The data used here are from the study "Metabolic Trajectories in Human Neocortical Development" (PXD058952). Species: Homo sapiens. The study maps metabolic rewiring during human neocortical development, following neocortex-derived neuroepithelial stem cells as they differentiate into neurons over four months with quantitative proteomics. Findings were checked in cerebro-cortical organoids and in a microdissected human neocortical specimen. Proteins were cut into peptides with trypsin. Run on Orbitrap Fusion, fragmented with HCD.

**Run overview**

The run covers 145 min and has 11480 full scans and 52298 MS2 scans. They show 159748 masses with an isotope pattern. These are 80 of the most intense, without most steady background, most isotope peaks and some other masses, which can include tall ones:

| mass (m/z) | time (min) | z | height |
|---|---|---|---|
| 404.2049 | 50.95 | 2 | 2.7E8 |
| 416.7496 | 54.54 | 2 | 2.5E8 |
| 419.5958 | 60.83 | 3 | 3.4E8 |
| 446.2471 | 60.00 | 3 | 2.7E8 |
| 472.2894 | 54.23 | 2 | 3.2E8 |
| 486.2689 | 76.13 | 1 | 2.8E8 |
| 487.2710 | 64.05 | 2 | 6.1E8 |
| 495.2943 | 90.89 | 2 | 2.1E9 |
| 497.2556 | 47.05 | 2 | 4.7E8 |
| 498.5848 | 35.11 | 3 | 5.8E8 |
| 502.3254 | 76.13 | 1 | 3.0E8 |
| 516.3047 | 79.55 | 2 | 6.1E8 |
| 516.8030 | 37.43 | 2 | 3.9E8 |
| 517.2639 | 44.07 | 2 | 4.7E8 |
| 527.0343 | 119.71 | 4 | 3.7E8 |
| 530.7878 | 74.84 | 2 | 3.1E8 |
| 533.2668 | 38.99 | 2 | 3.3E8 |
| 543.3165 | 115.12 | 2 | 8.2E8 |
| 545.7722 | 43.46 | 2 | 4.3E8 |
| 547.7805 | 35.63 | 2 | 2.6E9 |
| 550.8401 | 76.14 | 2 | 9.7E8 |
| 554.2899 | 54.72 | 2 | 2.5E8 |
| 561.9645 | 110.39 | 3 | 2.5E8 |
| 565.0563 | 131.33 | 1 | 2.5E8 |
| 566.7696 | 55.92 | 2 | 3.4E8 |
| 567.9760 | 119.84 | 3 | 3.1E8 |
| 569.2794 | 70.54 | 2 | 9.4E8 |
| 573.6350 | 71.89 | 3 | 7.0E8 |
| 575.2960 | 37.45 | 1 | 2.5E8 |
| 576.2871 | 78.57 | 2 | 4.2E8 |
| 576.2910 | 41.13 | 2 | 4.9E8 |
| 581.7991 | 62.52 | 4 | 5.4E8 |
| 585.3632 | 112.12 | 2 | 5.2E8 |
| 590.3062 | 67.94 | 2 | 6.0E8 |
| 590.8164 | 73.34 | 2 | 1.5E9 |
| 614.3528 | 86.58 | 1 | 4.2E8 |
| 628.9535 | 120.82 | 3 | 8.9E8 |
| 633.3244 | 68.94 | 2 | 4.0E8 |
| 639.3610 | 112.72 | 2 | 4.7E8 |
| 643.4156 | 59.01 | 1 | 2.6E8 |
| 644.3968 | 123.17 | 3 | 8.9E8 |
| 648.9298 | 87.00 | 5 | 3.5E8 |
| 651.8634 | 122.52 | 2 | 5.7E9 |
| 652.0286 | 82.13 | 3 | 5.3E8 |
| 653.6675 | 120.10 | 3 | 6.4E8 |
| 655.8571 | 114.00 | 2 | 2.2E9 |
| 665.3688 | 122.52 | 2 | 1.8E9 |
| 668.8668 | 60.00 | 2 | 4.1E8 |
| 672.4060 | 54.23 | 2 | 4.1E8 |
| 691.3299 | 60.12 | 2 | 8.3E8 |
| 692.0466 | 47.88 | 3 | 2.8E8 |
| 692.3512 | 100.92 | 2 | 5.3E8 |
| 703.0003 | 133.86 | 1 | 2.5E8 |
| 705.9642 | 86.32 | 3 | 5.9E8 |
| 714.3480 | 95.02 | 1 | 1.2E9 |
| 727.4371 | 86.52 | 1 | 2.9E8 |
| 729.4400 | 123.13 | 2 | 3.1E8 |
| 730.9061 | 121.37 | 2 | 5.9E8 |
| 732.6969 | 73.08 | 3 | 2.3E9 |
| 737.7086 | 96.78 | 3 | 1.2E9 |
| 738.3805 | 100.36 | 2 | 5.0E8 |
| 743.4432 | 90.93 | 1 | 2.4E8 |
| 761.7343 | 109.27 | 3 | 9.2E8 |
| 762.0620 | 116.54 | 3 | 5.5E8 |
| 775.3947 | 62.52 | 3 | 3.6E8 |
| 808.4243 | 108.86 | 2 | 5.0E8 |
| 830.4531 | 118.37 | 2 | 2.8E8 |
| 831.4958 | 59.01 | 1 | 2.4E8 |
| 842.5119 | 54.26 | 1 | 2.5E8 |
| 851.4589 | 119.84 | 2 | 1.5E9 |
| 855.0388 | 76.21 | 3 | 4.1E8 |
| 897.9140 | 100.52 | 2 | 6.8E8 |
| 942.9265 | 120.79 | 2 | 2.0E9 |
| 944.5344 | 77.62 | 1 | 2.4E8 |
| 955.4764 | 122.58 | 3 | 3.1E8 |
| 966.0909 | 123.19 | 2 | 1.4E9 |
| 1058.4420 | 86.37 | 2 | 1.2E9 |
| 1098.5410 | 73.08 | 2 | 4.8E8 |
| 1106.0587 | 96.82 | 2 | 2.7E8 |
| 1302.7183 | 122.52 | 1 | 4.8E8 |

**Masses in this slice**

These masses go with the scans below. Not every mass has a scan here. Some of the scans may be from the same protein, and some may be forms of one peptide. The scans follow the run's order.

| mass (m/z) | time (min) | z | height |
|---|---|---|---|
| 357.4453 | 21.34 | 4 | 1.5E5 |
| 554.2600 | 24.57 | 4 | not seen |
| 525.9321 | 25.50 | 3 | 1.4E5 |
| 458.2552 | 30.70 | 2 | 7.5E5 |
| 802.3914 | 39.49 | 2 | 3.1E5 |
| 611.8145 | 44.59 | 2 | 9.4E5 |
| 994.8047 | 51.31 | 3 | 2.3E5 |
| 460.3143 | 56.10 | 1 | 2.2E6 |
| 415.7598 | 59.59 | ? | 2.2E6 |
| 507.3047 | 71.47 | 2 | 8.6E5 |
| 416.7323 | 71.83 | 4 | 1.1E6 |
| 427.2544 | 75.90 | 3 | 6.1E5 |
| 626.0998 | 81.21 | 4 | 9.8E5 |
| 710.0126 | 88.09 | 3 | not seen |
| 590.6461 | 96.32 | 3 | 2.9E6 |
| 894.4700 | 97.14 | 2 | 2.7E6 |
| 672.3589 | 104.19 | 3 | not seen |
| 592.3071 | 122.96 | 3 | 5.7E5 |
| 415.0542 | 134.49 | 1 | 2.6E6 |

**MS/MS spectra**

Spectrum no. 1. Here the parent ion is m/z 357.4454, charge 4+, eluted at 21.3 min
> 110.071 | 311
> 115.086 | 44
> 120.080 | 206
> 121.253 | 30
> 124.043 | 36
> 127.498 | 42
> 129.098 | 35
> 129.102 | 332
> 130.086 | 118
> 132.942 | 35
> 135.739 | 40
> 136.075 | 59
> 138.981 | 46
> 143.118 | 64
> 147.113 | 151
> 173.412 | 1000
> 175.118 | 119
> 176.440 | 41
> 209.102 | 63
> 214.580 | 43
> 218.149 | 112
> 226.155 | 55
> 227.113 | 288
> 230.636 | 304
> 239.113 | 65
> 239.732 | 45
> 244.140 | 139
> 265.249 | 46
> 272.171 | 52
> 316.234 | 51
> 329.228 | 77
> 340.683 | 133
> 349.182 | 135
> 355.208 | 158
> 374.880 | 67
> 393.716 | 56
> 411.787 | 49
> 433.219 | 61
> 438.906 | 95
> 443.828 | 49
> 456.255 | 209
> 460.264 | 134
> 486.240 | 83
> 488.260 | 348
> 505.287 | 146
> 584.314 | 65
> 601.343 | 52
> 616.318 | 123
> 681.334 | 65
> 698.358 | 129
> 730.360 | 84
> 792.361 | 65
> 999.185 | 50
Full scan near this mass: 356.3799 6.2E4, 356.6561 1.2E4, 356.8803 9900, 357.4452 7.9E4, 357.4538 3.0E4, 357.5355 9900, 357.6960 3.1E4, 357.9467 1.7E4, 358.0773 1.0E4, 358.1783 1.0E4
Peak annotations: {"y1": 147.113, "y2": 218.149, "y3": 355.208, "y4": 456.255, "y5": 584.314, "y6": 698.358, "b5": 601.343, "y1-H2O": 129.102, "y1-NH3": 130.086, "y6-NH3": 681.334, "a3": 329.228, "SRPF internal": 488.260, "Imm-H": 110.071, "Imm-F": 120.080}
Interpretation: LSRPFQNQTHAK (0.99)

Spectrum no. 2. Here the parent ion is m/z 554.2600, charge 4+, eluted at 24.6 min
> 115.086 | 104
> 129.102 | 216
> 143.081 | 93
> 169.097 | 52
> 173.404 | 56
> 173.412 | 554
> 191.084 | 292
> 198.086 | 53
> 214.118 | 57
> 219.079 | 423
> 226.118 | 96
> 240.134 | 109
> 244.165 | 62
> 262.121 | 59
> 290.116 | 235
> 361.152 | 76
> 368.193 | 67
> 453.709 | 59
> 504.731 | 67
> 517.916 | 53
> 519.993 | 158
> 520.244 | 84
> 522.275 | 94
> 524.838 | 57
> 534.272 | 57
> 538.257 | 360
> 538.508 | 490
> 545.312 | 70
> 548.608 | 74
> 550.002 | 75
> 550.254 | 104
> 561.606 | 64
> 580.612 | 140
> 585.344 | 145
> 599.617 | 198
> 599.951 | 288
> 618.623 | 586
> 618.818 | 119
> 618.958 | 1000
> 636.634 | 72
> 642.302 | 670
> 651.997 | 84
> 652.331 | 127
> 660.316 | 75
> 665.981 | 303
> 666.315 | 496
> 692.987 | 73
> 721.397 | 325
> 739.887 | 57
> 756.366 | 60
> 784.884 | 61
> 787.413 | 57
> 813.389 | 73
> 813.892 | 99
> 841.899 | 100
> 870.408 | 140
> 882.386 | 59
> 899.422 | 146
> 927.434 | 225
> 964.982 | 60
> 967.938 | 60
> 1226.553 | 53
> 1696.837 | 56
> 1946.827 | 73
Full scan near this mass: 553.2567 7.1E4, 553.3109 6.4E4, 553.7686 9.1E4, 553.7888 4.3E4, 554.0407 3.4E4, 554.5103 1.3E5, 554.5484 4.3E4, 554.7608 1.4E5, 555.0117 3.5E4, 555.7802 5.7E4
Peak annotations: {"y2": 244.165, "y6": 585.344, "y15(2+)": 756.366, "y16(2+)": 784.884, "y17(2+)": 813.389, "y18(2+)": 841.899, "y18(3+)": 561.606, "y19(2+)": 870.408, "y19(3+)": 580.612, "y20(3+)": 599.617, "y21(2+)": 927.434, "y21(3+)": 618.623, "y22(3+)": 642.302, "y23(3+)": 665.981, "b2": 219.079, "b3": 290.116, "b4": 361.152, "y1-H2O": 129.102, "b3-CH4SO": 226.118, "a2": 191.084, "a3": 262.121, "parent-CH4SO(4+)": 538.257, "parent-NH3(4+)": 550.002, "AAA internal": 214.118, "parent-CH4SO(4+) 13C": 538.508, "parent-NH3(4+) 13C": 550.254, "y20(3+) 13C": 599.951, "y21(3+) 13C": 618.958, "y23(3+) 13C": 666.315, "y17(2+) 13C": 813.892}
Interpretation: M[Oxidation]AAAGGGGGGGRYYGGGSEGGRAPK (0.90)

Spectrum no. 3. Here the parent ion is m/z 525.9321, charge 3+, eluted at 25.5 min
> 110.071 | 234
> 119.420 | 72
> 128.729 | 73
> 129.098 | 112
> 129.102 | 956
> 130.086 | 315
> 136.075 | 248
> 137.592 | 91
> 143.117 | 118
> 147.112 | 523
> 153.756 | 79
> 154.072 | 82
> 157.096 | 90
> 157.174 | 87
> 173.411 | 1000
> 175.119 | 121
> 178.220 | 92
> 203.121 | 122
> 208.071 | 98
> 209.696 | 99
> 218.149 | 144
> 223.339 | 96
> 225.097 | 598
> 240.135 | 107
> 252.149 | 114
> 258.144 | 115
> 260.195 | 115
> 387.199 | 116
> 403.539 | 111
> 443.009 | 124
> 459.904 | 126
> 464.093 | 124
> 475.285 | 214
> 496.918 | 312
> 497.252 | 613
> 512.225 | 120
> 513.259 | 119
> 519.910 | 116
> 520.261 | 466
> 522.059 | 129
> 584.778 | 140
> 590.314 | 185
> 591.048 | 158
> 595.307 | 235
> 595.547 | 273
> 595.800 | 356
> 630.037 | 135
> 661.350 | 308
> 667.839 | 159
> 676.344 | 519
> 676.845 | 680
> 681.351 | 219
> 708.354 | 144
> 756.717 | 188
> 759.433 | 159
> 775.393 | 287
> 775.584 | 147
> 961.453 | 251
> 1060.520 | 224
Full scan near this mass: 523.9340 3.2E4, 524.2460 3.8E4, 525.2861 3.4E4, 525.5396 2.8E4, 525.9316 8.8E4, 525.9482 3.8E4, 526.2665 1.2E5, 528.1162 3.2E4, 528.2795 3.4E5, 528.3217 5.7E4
Peak annotations: {"y1": 147.112, "y2": 260.195, "y4": 475.285, "y5": 590.314, "y6": 661.350, "y7": 775.393, "y9": 961.453, "y10": 1060.520, "y12(2+)": 676.344, "y13(3+)": 496.918, "b2": 225.097, "y1-H2O": 129.102, "y1-NH3": 130.086, "Imm-H": 110.071, "Imm-Y": 136.075, "y12(2+) 13C": 676.845}
Interpretation: SHYKVGENADSQIK (0.99)

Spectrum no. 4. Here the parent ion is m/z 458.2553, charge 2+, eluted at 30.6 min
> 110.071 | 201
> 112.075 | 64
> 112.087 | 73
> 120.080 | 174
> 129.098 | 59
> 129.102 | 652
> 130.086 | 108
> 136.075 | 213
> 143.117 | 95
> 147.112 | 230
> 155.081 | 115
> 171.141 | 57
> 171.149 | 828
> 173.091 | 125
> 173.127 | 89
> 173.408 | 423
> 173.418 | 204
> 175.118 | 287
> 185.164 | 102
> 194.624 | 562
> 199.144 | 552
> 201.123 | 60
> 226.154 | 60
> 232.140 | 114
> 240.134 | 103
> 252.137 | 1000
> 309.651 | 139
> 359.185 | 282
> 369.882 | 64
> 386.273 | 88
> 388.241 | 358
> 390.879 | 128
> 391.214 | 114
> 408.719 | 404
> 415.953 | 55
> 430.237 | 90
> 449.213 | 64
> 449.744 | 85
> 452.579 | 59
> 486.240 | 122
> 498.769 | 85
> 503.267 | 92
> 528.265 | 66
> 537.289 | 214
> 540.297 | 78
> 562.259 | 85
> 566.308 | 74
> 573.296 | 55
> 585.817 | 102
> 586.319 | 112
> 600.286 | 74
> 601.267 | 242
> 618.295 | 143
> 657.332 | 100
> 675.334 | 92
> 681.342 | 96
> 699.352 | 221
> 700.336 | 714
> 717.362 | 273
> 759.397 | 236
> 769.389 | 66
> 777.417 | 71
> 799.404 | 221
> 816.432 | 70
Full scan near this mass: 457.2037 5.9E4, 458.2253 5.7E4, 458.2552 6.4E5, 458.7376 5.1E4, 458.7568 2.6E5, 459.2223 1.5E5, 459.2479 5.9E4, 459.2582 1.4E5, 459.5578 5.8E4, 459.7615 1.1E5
Peak annotations: {"y1": 175.118, "y2": 232.140, "y3": 388.241, "y4": 503.267, "y4(2+)": 252.137, "y5": 618.295, "y5(2+)": 309.651, "y6": 717.362, "y6(2+)": 359.185, "y7": 816.432, "y7(2+)": 408.719, "b2": 199.144, "b5": 528.265, "y4-NH3": 486.240, "y5-H2O": 600.286, "y5-NH3": 601.267, "y6-H2O": 699.352, "y6-NH3": 700.336, "y7-NH3": 799.404, "a2": 171.149, "parent-NH3(2+)": 449.744, "Imm-R-NH3": 112.087}
Interpretation: VVVDDRGR (0.99)

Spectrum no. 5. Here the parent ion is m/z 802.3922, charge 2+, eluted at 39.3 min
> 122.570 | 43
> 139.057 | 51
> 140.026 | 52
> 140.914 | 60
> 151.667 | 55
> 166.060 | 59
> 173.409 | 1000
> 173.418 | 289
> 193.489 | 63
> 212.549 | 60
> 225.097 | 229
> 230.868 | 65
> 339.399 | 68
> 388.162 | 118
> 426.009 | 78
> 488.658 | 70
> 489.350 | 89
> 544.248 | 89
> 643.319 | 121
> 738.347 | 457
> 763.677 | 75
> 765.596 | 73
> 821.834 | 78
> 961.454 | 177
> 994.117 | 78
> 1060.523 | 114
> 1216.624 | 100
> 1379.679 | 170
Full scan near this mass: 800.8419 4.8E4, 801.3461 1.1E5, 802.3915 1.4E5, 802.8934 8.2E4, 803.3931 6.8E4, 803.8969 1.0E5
Peak annotations: {"y9": 961.454, "y10": 1060.523, "y11": 1216.624, "y12": 1379.679, "b2": 225.097, "b3": 388.162, "b4": 544.248, "b5": 643.319}
Interpretation: SHYK[Formyl]VGENADSQIK (0.40)

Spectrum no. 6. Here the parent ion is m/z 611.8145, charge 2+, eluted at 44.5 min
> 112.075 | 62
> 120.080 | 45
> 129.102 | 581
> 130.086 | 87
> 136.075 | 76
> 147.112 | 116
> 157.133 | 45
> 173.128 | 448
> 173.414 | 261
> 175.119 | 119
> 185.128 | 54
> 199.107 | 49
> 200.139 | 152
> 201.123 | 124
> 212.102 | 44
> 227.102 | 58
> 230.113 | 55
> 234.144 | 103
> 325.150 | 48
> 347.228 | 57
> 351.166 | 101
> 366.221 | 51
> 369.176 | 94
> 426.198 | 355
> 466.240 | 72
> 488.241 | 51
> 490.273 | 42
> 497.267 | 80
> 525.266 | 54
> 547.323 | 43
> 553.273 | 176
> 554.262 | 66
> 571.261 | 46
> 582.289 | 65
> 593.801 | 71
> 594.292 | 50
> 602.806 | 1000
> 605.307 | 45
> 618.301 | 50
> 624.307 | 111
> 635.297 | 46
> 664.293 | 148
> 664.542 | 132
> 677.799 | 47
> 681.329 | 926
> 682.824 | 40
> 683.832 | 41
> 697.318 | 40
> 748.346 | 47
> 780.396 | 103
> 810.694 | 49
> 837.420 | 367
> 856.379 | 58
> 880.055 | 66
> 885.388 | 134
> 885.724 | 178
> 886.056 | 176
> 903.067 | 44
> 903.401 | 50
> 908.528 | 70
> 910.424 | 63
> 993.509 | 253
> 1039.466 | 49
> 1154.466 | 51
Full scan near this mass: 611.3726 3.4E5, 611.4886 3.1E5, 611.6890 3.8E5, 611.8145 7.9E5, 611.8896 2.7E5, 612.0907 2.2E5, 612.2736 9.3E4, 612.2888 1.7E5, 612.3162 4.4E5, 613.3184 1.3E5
Peak annotations: {"y1": 175.119, "y4": 466.240, "y5": 553.273, "y6": 624.307, "y7": 681.329, "y8": 780.396, "y9": 837.420, "y10": 993.509, "b2": 230.113, "b2-H2O": 212.102, "b3-NH3": 369.176, "b4-NH3": 426.198, "b5-NH3": 525.266, "b6-NH3": 582.289, "parent-H2O(2+)": 602.806, "Imm-F": 120.080}
Interpretation: QTK[Formyl]GVGASGSFR (0.90)

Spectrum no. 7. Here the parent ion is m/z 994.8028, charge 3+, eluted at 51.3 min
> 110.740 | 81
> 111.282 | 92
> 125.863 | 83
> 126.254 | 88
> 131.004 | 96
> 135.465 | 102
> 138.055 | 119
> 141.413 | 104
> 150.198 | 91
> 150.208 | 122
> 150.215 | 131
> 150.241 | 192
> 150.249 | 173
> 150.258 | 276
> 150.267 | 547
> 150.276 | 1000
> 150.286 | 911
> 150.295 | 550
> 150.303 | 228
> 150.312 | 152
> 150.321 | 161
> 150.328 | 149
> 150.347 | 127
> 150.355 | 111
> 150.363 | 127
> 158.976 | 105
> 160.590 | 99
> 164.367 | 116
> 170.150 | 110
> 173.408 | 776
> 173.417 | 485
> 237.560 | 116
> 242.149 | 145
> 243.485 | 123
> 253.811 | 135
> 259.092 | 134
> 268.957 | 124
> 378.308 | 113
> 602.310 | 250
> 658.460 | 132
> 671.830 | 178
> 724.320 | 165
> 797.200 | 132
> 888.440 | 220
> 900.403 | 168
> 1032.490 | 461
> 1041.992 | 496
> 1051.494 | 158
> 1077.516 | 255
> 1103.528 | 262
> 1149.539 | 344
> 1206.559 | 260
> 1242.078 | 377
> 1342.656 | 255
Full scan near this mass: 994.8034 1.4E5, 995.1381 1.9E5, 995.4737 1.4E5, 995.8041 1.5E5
Peak annotations: {"y6": 602.310, "y10": 888.440, "y12": 1032.490, "y13": 1103.528, "y16": 1342.656, "y16(2+)": 671.830, "y23(2+)": 1041.992, "y24(2+)": 1077.516, "y26(2+)": 1149.539, "y27(2+)": 1206.559, "y28(2+)": 1242.078, "b2": 259.092, "b9": 900.403, "b7-H2O": 724.320}
Interpretation: EELQANGSAPAADKEEPAAAGSGAASPSAAEK (0.90)

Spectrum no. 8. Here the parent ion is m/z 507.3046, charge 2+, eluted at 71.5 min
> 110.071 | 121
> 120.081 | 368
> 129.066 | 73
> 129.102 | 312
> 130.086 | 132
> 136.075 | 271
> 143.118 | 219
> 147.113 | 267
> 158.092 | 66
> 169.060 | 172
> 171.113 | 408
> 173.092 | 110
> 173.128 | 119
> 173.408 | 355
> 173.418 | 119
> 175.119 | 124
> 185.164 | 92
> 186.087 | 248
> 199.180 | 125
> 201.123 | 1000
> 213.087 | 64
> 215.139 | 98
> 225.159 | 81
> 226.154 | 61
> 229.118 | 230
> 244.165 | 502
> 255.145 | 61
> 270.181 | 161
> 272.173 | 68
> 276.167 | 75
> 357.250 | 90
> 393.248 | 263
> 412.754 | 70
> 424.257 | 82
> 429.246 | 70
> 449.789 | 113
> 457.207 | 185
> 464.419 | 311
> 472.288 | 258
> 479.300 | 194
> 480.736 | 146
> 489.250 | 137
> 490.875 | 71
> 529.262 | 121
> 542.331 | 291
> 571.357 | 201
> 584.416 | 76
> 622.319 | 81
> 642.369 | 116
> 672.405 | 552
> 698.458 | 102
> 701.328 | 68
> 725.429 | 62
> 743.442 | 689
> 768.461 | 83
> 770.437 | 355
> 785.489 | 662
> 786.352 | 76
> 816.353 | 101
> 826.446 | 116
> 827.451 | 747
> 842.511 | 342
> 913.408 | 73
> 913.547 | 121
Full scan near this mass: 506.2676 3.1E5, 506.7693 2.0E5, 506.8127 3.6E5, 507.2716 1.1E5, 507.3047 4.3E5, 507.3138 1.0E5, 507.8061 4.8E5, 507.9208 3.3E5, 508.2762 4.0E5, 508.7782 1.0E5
Peak annotations: {"y1": 147.113, "y2": 244.165, "y3": 357.250, "y5": 584.416, "y6": 698.458, "y7": 785.489, "y7(2+)": 393.248, "y8(2+)": 449.789, "b2": 229.118, "b5": 529.262, "b7": 770.437, "y1-H2O": 129.102, "y1-NH3": 130.086, "y2-H2O": 226.154, "y7-NH3": 768.461, "a2": 201.123, "SNVK internal": 429.246}
Interpretation: DISNVKIPK (0.99)

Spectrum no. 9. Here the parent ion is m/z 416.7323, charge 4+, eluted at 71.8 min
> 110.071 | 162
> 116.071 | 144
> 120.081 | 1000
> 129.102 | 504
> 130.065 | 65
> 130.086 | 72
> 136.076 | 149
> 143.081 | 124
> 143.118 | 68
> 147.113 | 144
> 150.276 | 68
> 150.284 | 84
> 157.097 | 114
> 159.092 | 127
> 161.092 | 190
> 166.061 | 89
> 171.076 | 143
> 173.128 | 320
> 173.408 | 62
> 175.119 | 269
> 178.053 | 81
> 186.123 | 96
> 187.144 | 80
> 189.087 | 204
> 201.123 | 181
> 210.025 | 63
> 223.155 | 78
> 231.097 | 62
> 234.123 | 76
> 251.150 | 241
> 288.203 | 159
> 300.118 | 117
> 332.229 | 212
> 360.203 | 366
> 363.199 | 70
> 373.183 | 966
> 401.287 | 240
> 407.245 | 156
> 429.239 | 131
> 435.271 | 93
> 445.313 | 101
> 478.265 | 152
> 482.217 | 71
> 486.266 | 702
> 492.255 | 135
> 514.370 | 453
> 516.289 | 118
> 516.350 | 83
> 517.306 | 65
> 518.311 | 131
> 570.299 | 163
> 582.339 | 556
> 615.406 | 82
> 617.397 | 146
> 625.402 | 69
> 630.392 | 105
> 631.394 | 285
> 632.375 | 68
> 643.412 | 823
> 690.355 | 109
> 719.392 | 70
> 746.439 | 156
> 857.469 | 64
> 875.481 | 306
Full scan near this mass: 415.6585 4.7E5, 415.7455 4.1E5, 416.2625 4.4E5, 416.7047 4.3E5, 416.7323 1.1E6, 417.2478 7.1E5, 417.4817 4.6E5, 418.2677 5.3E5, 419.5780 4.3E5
Peak annotations: {"y1": 147.113, "y3": 332.229, "y4": 445.313, "y5": 516.350, "y6": 617.397, "y7": 746.439, "y8": 875.481, "y10(2+)": 516.289, "b3": 373.183, "b4": 486.266, "b6": 690.355, "y1-H2O": 129.102, "y1-NH3": 130.086, "y8-H2O": 857.469, "y8-H2O(2+)": 429.239, "Imm-F": 120.081}
Interpretation: RTDIFGVEETAIGKK (0.99)

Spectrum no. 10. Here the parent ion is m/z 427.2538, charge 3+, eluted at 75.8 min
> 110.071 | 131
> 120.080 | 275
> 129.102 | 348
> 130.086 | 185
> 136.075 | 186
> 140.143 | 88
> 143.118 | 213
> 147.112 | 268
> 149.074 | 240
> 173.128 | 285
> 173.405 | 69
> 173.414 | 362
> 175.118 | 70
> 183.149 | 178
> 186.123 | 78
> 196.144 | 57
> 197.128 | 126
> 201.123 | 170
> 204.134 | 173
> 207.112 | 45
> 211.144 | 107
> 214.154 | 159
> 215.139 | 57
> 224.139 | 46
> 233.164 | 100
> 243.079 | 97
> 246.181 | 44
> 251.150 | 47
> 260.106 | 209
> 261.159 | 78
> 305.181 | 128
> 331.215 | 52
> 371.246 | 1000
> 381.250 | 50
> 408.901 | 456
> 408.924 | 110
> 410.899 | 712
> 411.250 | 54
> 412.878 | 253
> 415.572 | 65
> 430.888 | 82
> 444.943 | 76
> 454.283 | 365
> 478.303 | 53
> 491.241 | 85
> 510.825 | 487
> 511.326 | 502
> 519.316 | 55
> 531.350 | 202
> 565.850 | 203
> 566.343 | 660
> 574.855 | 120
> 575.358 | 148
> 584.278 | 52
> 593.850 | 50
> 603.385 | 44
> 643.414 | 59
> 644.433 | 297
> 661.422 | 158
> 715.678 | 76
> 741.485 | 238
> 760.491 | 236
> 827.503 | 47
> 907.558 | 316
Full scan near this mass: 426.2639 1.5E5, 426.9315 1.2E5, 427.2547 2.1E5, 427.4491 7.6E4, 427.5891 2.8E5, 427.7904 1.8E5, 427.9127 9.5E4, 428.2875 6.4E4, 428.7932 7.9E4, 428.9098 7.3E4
Peak annotations: {"y1": 147.112, "y2": 204.134, "y3": 305.181, "y5": 519.316, "y6": 661.422, "y6(2+)": 331.215, "y7": 760.491, "y8": 907.558, "y8(2+)": 454.283, "y9(2+)": 510.825, "y10(2+)": 574.855, "b2": 260.106, "y1-H2O": 129.102, "y1-NH3": 130.086, "y2-H2O": 186.123, "y4-NH3(2+)": 201.123, "y6-H2O": 643.414, "y10-H2O(2+)": 565.850, "y10-NH3(2+)": 566.343, "b2-NH3": 243.079, "Imm-F": 120.080, "y9(2+) 13C": 511.326, "y10(2+) 13C": 575.358}
Interpretation: MQIFVK[Methyl]TLTGK (0.90)

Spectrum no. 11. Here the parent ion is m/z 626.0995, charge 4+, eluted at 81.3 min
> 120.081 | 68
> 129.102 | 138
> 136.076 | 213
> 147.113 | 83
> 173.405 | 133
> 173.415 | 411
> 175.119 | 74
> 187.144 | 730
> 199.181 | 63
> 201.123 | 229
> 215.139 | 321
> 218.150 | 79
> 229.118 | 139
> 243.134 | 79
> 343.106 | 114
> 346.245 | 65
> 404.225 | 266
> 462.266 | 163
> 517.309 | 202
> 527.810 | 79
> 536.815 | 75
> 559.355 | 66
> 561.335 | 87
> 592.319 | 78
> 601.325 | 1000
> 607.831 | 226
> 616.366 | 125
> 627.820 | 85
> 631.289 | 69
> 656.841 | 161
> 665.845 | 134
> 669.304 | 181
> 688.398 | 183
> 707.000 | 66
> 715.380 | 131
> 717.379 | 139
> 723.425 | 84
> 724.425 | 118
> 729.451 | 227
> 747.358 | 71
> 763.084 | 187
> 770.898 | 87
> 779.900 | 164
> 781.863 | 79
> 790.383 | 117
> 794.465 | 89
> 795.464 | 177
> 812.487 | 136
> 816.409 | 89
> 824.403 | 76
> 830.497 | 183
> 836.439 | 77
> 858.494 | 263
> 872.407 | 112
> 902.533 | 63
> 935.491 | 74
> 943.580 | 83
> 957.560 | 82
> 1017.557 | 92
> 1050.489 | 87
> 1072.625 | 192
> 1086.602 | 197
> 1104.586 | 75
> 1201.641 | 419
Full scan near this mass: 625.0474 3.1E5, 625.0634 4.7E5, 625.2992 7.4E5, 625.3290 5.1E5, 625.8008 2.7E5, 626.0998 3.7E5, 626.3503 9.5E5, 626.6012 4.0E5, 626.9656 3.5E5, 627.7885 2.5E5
Peak annotations: {"y1": 147.113, "y2": 218.150, "y3": 346.245, "y5": 559.355, "y6": 688.398, "y8": 902.533, "y9": 1017.557, "y10": 1104.586, "y11": 1201.641, "y11(2+)": 601.325, "y12(2+)": 665.845, "y13(2+)": 715.380, "y14(2+)": 779.900, "y15(2+)": 836.439, "y21(3+)": 763.084, "b2": 215.139, "b6": 616.366, "b7": 729.451, "b8": 830.497, "b9": 943.580, "b10": 1072.625, "b10(2+)": 536.815, "y1-H2O": 129.102, "y2-NH3": 201.123, "y11-H2O(2+)": 592.319, "y12-H2O(2+)": 656.841, "y14-H2O(2+)": 770.898, "b8-H2O": 812.487, "b10-H2O(2+)": 527.810, "a2": 187.144, "EV internal": 229.118, "LE internal": 243.134}
Interpretation: TLTGK[Methyl]TITLEVEPSDTIENVKAK (0.85)

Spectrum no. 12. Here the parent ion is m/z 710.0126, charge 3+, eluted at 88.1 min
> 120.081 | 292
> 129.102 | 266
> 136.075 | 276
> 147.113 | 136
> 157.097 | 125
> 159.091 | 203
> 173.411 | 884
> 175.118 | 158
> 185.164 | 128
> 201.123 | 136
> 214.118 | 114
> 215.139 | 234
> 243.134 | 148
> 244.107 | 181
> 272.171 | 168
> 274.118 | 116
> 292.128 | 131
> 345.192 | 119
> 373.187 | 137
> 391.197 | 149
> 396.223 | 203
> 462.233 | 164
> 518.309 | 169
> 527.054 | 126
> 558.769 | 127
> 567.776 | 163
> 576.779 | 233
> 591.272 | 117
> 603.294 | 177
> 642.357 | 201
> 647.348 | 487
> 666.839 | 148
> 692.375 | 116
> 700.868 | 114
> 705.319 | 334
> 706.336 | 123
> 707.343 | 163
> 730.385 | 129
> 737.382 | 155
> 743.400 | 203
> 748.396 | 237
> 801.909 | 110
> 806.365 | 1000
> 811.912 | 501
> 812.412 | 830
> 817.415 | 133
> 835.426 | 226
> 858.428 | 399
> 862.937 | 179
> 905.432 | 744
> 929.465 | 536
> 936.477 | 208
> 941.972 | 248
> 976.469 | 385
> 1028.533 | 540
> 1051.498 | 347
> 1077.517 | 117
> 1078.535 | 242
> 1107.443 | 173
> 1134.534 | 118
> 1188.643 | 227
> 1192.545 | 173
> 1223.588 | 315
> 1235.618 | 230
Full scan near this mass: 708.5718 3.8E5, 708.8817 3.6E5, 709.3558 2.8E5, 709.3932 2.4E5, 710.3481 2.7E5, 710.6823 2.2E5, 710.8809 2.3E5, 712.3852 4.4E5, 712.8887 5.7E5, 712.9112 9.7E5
Peak annotations: {"y1": 147.113, "y3": 462.233, "y4": 591.272, "y5": 705.319, "y6": 806.365, "y7": 905.432, "y8": 976.469, "y9": 1077.517, "y10": 1192.545, "b4": 518.309, "b5": 647.348, "b6": 748.396, "b7": 835.426, "b8": 936.477, "b9": 1051.498, "b10(2+)": 576.779, "b11": 1223.588, "y1-H2O": 129.102, "b6-H2O": 730.385, "b7-H2O": 817.415, "b10-H2O": 1134.534, "b10-H2O(2+)": 567.776, "b11-H2O(2+)": 603.294, "VT internal": 201.123, "LE-CO internal": 215.139, "LE internal": 243.134, "Imm-F": 120.081, "Imm-W": 159.091}
Interpretation: RTFLETSTDTAVTNEWEK (0.99)
Likely co-fragmented peptide: GFSVVADTPELQR/2 at m/z 709.87, with y1 175.118, b3 292.128, b4 391.197, y5 642.357, y6 743.400, y7 858.428, y8 929.465, y9 1028.533

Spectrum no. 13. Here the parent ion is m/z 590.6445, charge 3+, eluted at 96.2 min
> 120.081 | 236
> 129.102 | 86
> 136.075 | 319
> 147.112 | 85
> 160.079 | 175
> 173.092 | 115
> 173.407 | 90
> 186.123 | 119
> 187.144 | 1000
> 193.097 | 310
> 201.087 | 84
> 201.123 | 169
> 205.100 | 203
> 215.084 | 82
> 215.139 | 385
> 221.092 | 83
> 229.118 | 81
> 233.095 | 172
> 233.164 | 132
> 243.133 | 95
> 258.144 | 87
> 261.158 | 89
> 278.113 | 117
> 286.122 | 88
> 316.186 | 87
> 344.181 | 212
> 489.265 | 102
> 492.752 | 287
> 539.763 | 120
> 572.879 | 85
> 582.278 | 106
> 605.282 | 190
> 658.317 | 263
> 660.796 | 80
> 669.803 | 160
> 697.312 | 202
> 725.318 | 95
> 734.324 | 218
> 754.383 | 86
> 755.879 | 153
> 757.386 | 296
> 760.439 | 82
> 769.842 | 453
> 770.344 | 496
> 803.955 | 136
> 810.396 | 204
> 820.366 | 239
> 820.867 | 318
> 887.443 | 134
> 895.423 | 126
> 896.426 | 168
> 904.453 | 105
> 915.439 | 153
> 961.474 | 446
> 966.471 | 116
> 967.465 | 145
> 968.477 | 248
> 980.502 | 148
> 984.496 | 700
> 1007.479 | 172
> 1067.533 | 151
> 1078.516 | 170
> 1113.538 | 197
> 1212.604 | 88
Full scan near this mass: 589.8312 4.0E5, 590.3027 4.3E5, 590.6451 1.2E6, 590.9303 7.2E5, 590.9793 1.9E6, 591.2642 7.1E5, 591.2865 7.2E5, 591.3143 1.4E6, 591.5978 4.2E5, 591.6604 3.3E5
Peak annotations: {"y1": 147.112, "y4": 489.265, "y8": 887.443, "y9": 984.496, "y9(2+)": 492.752, "y10": 1113.538, "y11": 1212.604, "b2": 215.139, "b3": 316.186, "y1-H2O": 129.102, "y9-NH3": 967.465, "a2": 187.144, "TLE internal": 344.181}
Interpretation: TITLEVEPSDT[Dehydrated]IENVK (0.45); alternatively TITLEVEPS[Dehydrated]DTIENVK (0.20); alternatively TITLEVEPSD[Dehydrated]TIENVK (0.20)
Positional isomers that this scan does not fully resolve.

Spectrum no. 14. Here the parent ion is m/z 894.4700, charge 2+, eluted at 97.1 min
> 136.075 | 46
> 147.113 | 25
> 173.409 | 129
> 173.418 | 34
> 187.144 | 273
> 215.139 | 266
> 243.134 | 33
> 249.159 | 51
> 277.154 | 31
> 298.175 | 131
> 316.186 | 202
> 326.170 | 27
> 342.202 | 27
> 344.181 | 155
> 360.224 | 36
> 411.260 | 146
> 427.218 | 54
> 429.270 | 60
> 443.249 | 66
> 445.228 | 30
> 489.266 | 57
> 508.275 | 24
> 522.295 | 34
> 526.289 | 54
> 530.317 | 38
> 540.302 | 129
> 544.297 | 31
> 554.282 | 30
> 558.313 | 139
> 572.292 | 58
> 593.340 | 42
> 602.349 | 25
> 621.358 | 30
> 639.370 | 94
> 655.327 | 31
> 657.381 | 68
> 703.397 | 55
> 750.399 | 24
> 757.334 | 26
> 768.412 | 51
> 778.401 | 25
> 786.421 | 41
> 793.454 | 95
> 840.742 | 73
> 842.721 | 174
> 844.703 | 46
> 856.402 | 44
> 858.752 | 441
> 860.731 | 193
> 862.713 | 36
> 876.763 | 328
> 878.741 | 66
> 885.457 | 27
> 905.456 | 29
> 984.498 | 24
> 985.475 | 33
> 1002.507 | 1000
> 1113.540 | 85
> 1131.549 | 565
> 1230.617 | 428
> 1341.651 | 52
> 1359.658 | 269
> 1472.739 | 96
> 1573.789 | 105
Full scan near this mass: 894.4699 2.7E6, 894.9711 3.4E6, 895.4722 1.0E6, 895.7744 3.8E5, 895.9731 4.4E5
Peak annotations: {"y1": 147.113, "y3": 360.224, "y4": 489.266, "y5": 602.349, "y6": 703.397, "y8": 905.456, "y9": 1002.507, "y10": 1131.549, "y11": 1230.617, "y12": 1359.658, "y13": 1472.739, "y14": 1573.789, "b2": 215.139, "b3": 316.186, "b4": 429.270, "b5": 558.313, "b6": 657.381, "b7": 786.421, "y9-H2O": 984.498, "y9-NH3": 985.475, "y10-H2O": 1113.540, "y12-H2O": 1341.651, "y14-H2O(2+)": 778.401, "b3-H2O": 298.175, "b4-H2O": 411.260, "b5-H2O": 540.302, "b6-H2O": 639.370, "b7-H2O": 768.412, "a2": 187.144, "a5": 530.317, "parent-H2O(2+)": 885.457, "LE internal": 243.134, "VEP internal": 326.170, "LEV internal": 342.202, "TLE internal": 344.181, "TLEV internal": 443.249}
Interpretation: TITLEVEPSDTIENVK (0.99)

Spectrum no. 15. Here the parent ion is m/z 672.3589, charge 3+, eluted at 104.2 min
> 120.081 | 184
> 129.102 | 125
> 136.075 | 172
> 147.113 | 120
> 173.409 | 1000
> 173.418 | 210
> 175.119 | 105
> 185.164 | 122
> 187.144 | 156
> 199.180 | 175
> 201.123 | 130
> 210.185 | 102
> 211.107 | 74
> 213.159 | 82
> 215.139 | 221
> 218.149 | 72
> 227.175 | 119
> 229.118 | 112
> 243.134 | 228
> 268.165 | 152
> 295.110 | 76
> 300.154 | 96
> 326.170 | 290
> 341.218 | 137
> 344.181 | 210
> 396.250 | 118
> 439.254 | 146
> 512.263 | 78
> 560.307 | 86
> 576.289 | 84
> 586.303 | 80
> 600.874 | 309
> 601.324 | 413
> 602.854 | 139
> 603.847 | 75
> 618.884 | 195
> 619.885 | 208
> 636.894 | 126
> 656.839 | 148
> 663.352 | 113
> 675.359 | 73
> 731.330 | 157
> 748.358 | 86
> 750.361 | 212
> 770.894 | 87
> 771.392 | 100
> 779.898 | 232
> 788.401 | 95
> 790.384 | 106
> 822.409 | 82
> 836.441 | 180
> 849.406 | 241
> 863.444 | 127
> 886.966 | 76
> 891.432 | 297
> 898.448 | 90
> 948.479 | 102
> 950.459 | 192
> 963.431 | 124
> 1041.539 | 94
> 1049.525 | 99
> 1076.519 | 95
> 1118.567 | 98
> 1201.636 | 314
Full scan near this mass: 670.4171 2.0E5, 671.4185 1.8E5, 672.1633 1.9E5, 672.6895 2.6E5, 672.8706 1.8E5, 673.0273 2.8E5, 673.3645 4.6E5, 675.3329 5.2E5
Peak annotations: {"y1": 147.113, "y2": 218.149, "y11": 1201.636, "y11(2+)": 601.324, "y14(2+)": 779.898, "y15(2+)": 836.441, "y16(2+)": 886.966, "b2": 243.134, "b3": 344.181, "b5": 586.303, "y1-H2O": 129.102, "y2-NH3": 201.123, "y12-H2O(2+)": 656.839, "y14-H2O(2+)": 770.894, "y14-NH3(2+)": 771.392, "b3-H2O": 326.170, "b4-H2O": 439.254, "a2": 215.139}
Interpretation: [Formyl]-TITLEVEPSDTIENVKAK (0.35)

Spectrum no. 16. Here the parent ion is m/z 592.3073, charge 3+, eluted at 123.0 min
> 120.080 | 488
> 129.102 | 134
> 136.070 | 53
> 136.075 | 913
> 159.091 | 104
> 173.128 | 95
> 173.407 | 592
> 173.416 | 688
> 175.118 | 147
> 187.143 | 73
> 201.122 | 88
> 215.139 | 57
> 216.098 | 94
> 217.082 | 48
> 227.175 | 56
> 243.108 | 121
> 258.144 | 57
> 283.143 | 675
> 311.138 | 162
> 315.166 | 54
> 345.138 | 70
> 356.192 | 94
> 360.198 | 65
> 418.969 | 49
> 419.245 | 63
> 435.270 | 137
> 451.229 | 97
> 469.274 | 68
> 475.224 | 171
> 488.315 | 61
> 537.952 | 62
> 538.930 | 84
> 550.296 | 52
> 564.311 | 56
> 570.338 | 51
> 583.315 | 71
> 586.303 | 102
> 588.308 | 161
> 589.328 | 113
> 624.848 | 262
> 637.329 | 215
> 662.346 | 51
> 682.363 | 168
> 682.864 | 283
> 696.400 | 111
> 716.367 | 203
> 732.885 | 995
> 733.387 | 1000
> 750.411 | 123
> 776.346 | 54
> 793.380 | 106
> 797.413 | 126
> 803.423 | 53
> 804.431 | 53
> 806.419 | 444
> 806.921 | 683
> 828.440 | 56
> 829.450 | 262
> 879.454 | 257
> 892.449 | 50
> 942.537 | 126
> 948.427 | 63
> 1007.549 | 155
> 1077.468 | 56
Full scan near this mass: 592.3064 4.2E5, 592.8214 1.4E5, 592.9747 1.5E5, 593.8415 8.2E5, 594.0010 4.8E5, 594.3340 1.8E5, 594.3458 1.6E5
Peak annotations: {"y1": 175.118, "y3": 435.270, "y4": 550.296, "y5": 637.329, "y6": 750.411, "y7": 879.454, "y8": 1007.549, "y10(2+)": 589.328, "y11(2+)": 624.848, "y12(2+)": 682.363, "y13(2+)": 732.885, "y14(2+)": 806.419, "y14(3+)": 537.952, "b2": 311.138, "y6-NH3": 733.387, "y14-H2O(2+)": 797.413, "a2": 283.143, "parent-H2O(3+)": 586.303, "LS-CO internal": 173.128, "LS internal": 201.122, "TD internal": 217.082, "KE internal": 258.144, "TDAG internal": 345.138, "Imm-F": 120.080, "Imm-Y": 136.075, "y14(2+) 13C": 806.921}
Interpretation: YFTDAGLKELSDFLR (0.99)
Likely co-fragmented peptide: NQILNLTTDNANILLQIDNAR/4 at m/z 592.57, with b2 243.108, b3 356.192, y3 360.198, b4 469.274, y4 475.224, b5 583.315, y5 588.308, b6 696.400, y6 716.367, y7 829.450, y8 942.537

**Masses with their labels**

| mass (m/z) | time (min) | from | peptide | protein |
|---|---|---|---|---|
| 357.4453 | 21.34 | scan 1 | LSRPFQNQTHAK | MAPK8 (or a close relative) |
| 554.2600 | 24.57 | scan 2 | M[Oxidation]AAAGGGGGGGRYYGGGSEGGRAPK | HNRNPL |
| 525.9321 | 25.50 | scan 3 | SHYKVGENADSQIK | H1-0 |
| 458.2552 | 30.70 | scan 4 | VVVDDRGR | PSPC1 |
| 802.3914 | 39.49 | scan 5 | SHYK[Formyl]VGENADSQIK (only a guess) | H1-0, if the peptide is right |
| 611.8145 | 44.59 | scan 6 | QTK[Formyl]GVGASGSFR | H1-0 |
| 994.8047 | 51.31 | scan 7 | EELQANGSAPAADKEEPAAAGSGAASPSAAEK | MARCKS |
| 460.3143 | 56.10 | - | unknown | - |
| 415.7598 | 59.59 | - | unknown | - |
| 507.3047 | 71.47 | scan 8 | DISNVKIPK | RPL6 |
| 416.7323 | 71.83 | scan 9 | RTDIFGVEETAIGKK | SF3A1 |
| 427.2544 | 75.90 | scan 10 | MQIFVK[Methyl]TLTGK | UBA52 (or a close relative) |
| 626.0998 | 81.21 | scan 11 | TLTGK[Methyl]TITLEVEPSDTIENVKAK | UBA52 (or a close relative) |
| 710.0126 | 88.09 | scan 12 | RTFLETSTDTAVTNEWEK | EPB41L3 |
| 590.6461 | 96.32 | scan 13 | TITLEVEPSDT[Dehydrated]IENVK (site uncertain) | UBA52 (or a close relative) |
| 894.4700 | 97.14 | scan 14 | TITLEVEPSDTIENVK | UBA52 (or a close relative) |
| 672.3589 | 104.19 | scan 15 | [Formyl]-TITLEVEPSDTIENVKAK (only a guess) | UBA52 (or a close relative), if the peptide is right |
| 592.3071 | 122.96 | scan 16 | YFTDAGLKELSDFLR | BZW2 |
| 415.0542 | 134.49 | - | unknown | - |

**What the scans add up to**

- Scans 3 and 6: 2 peptides of Histone H1.0 (H1-0, P07305). These scans cover residues 56-69 and 83-94 of its 194 residues. Scan 5 may belong here too.
- Scans 10, 11, 13 and 14: 3 peptides of Ubiquitin-ribosomal protein eL40 fusion protein (UBA52, P62987). These scans cover residues 1-29 of its 128 residues. Each could also come from a close relative. Scan 15 may belong here too.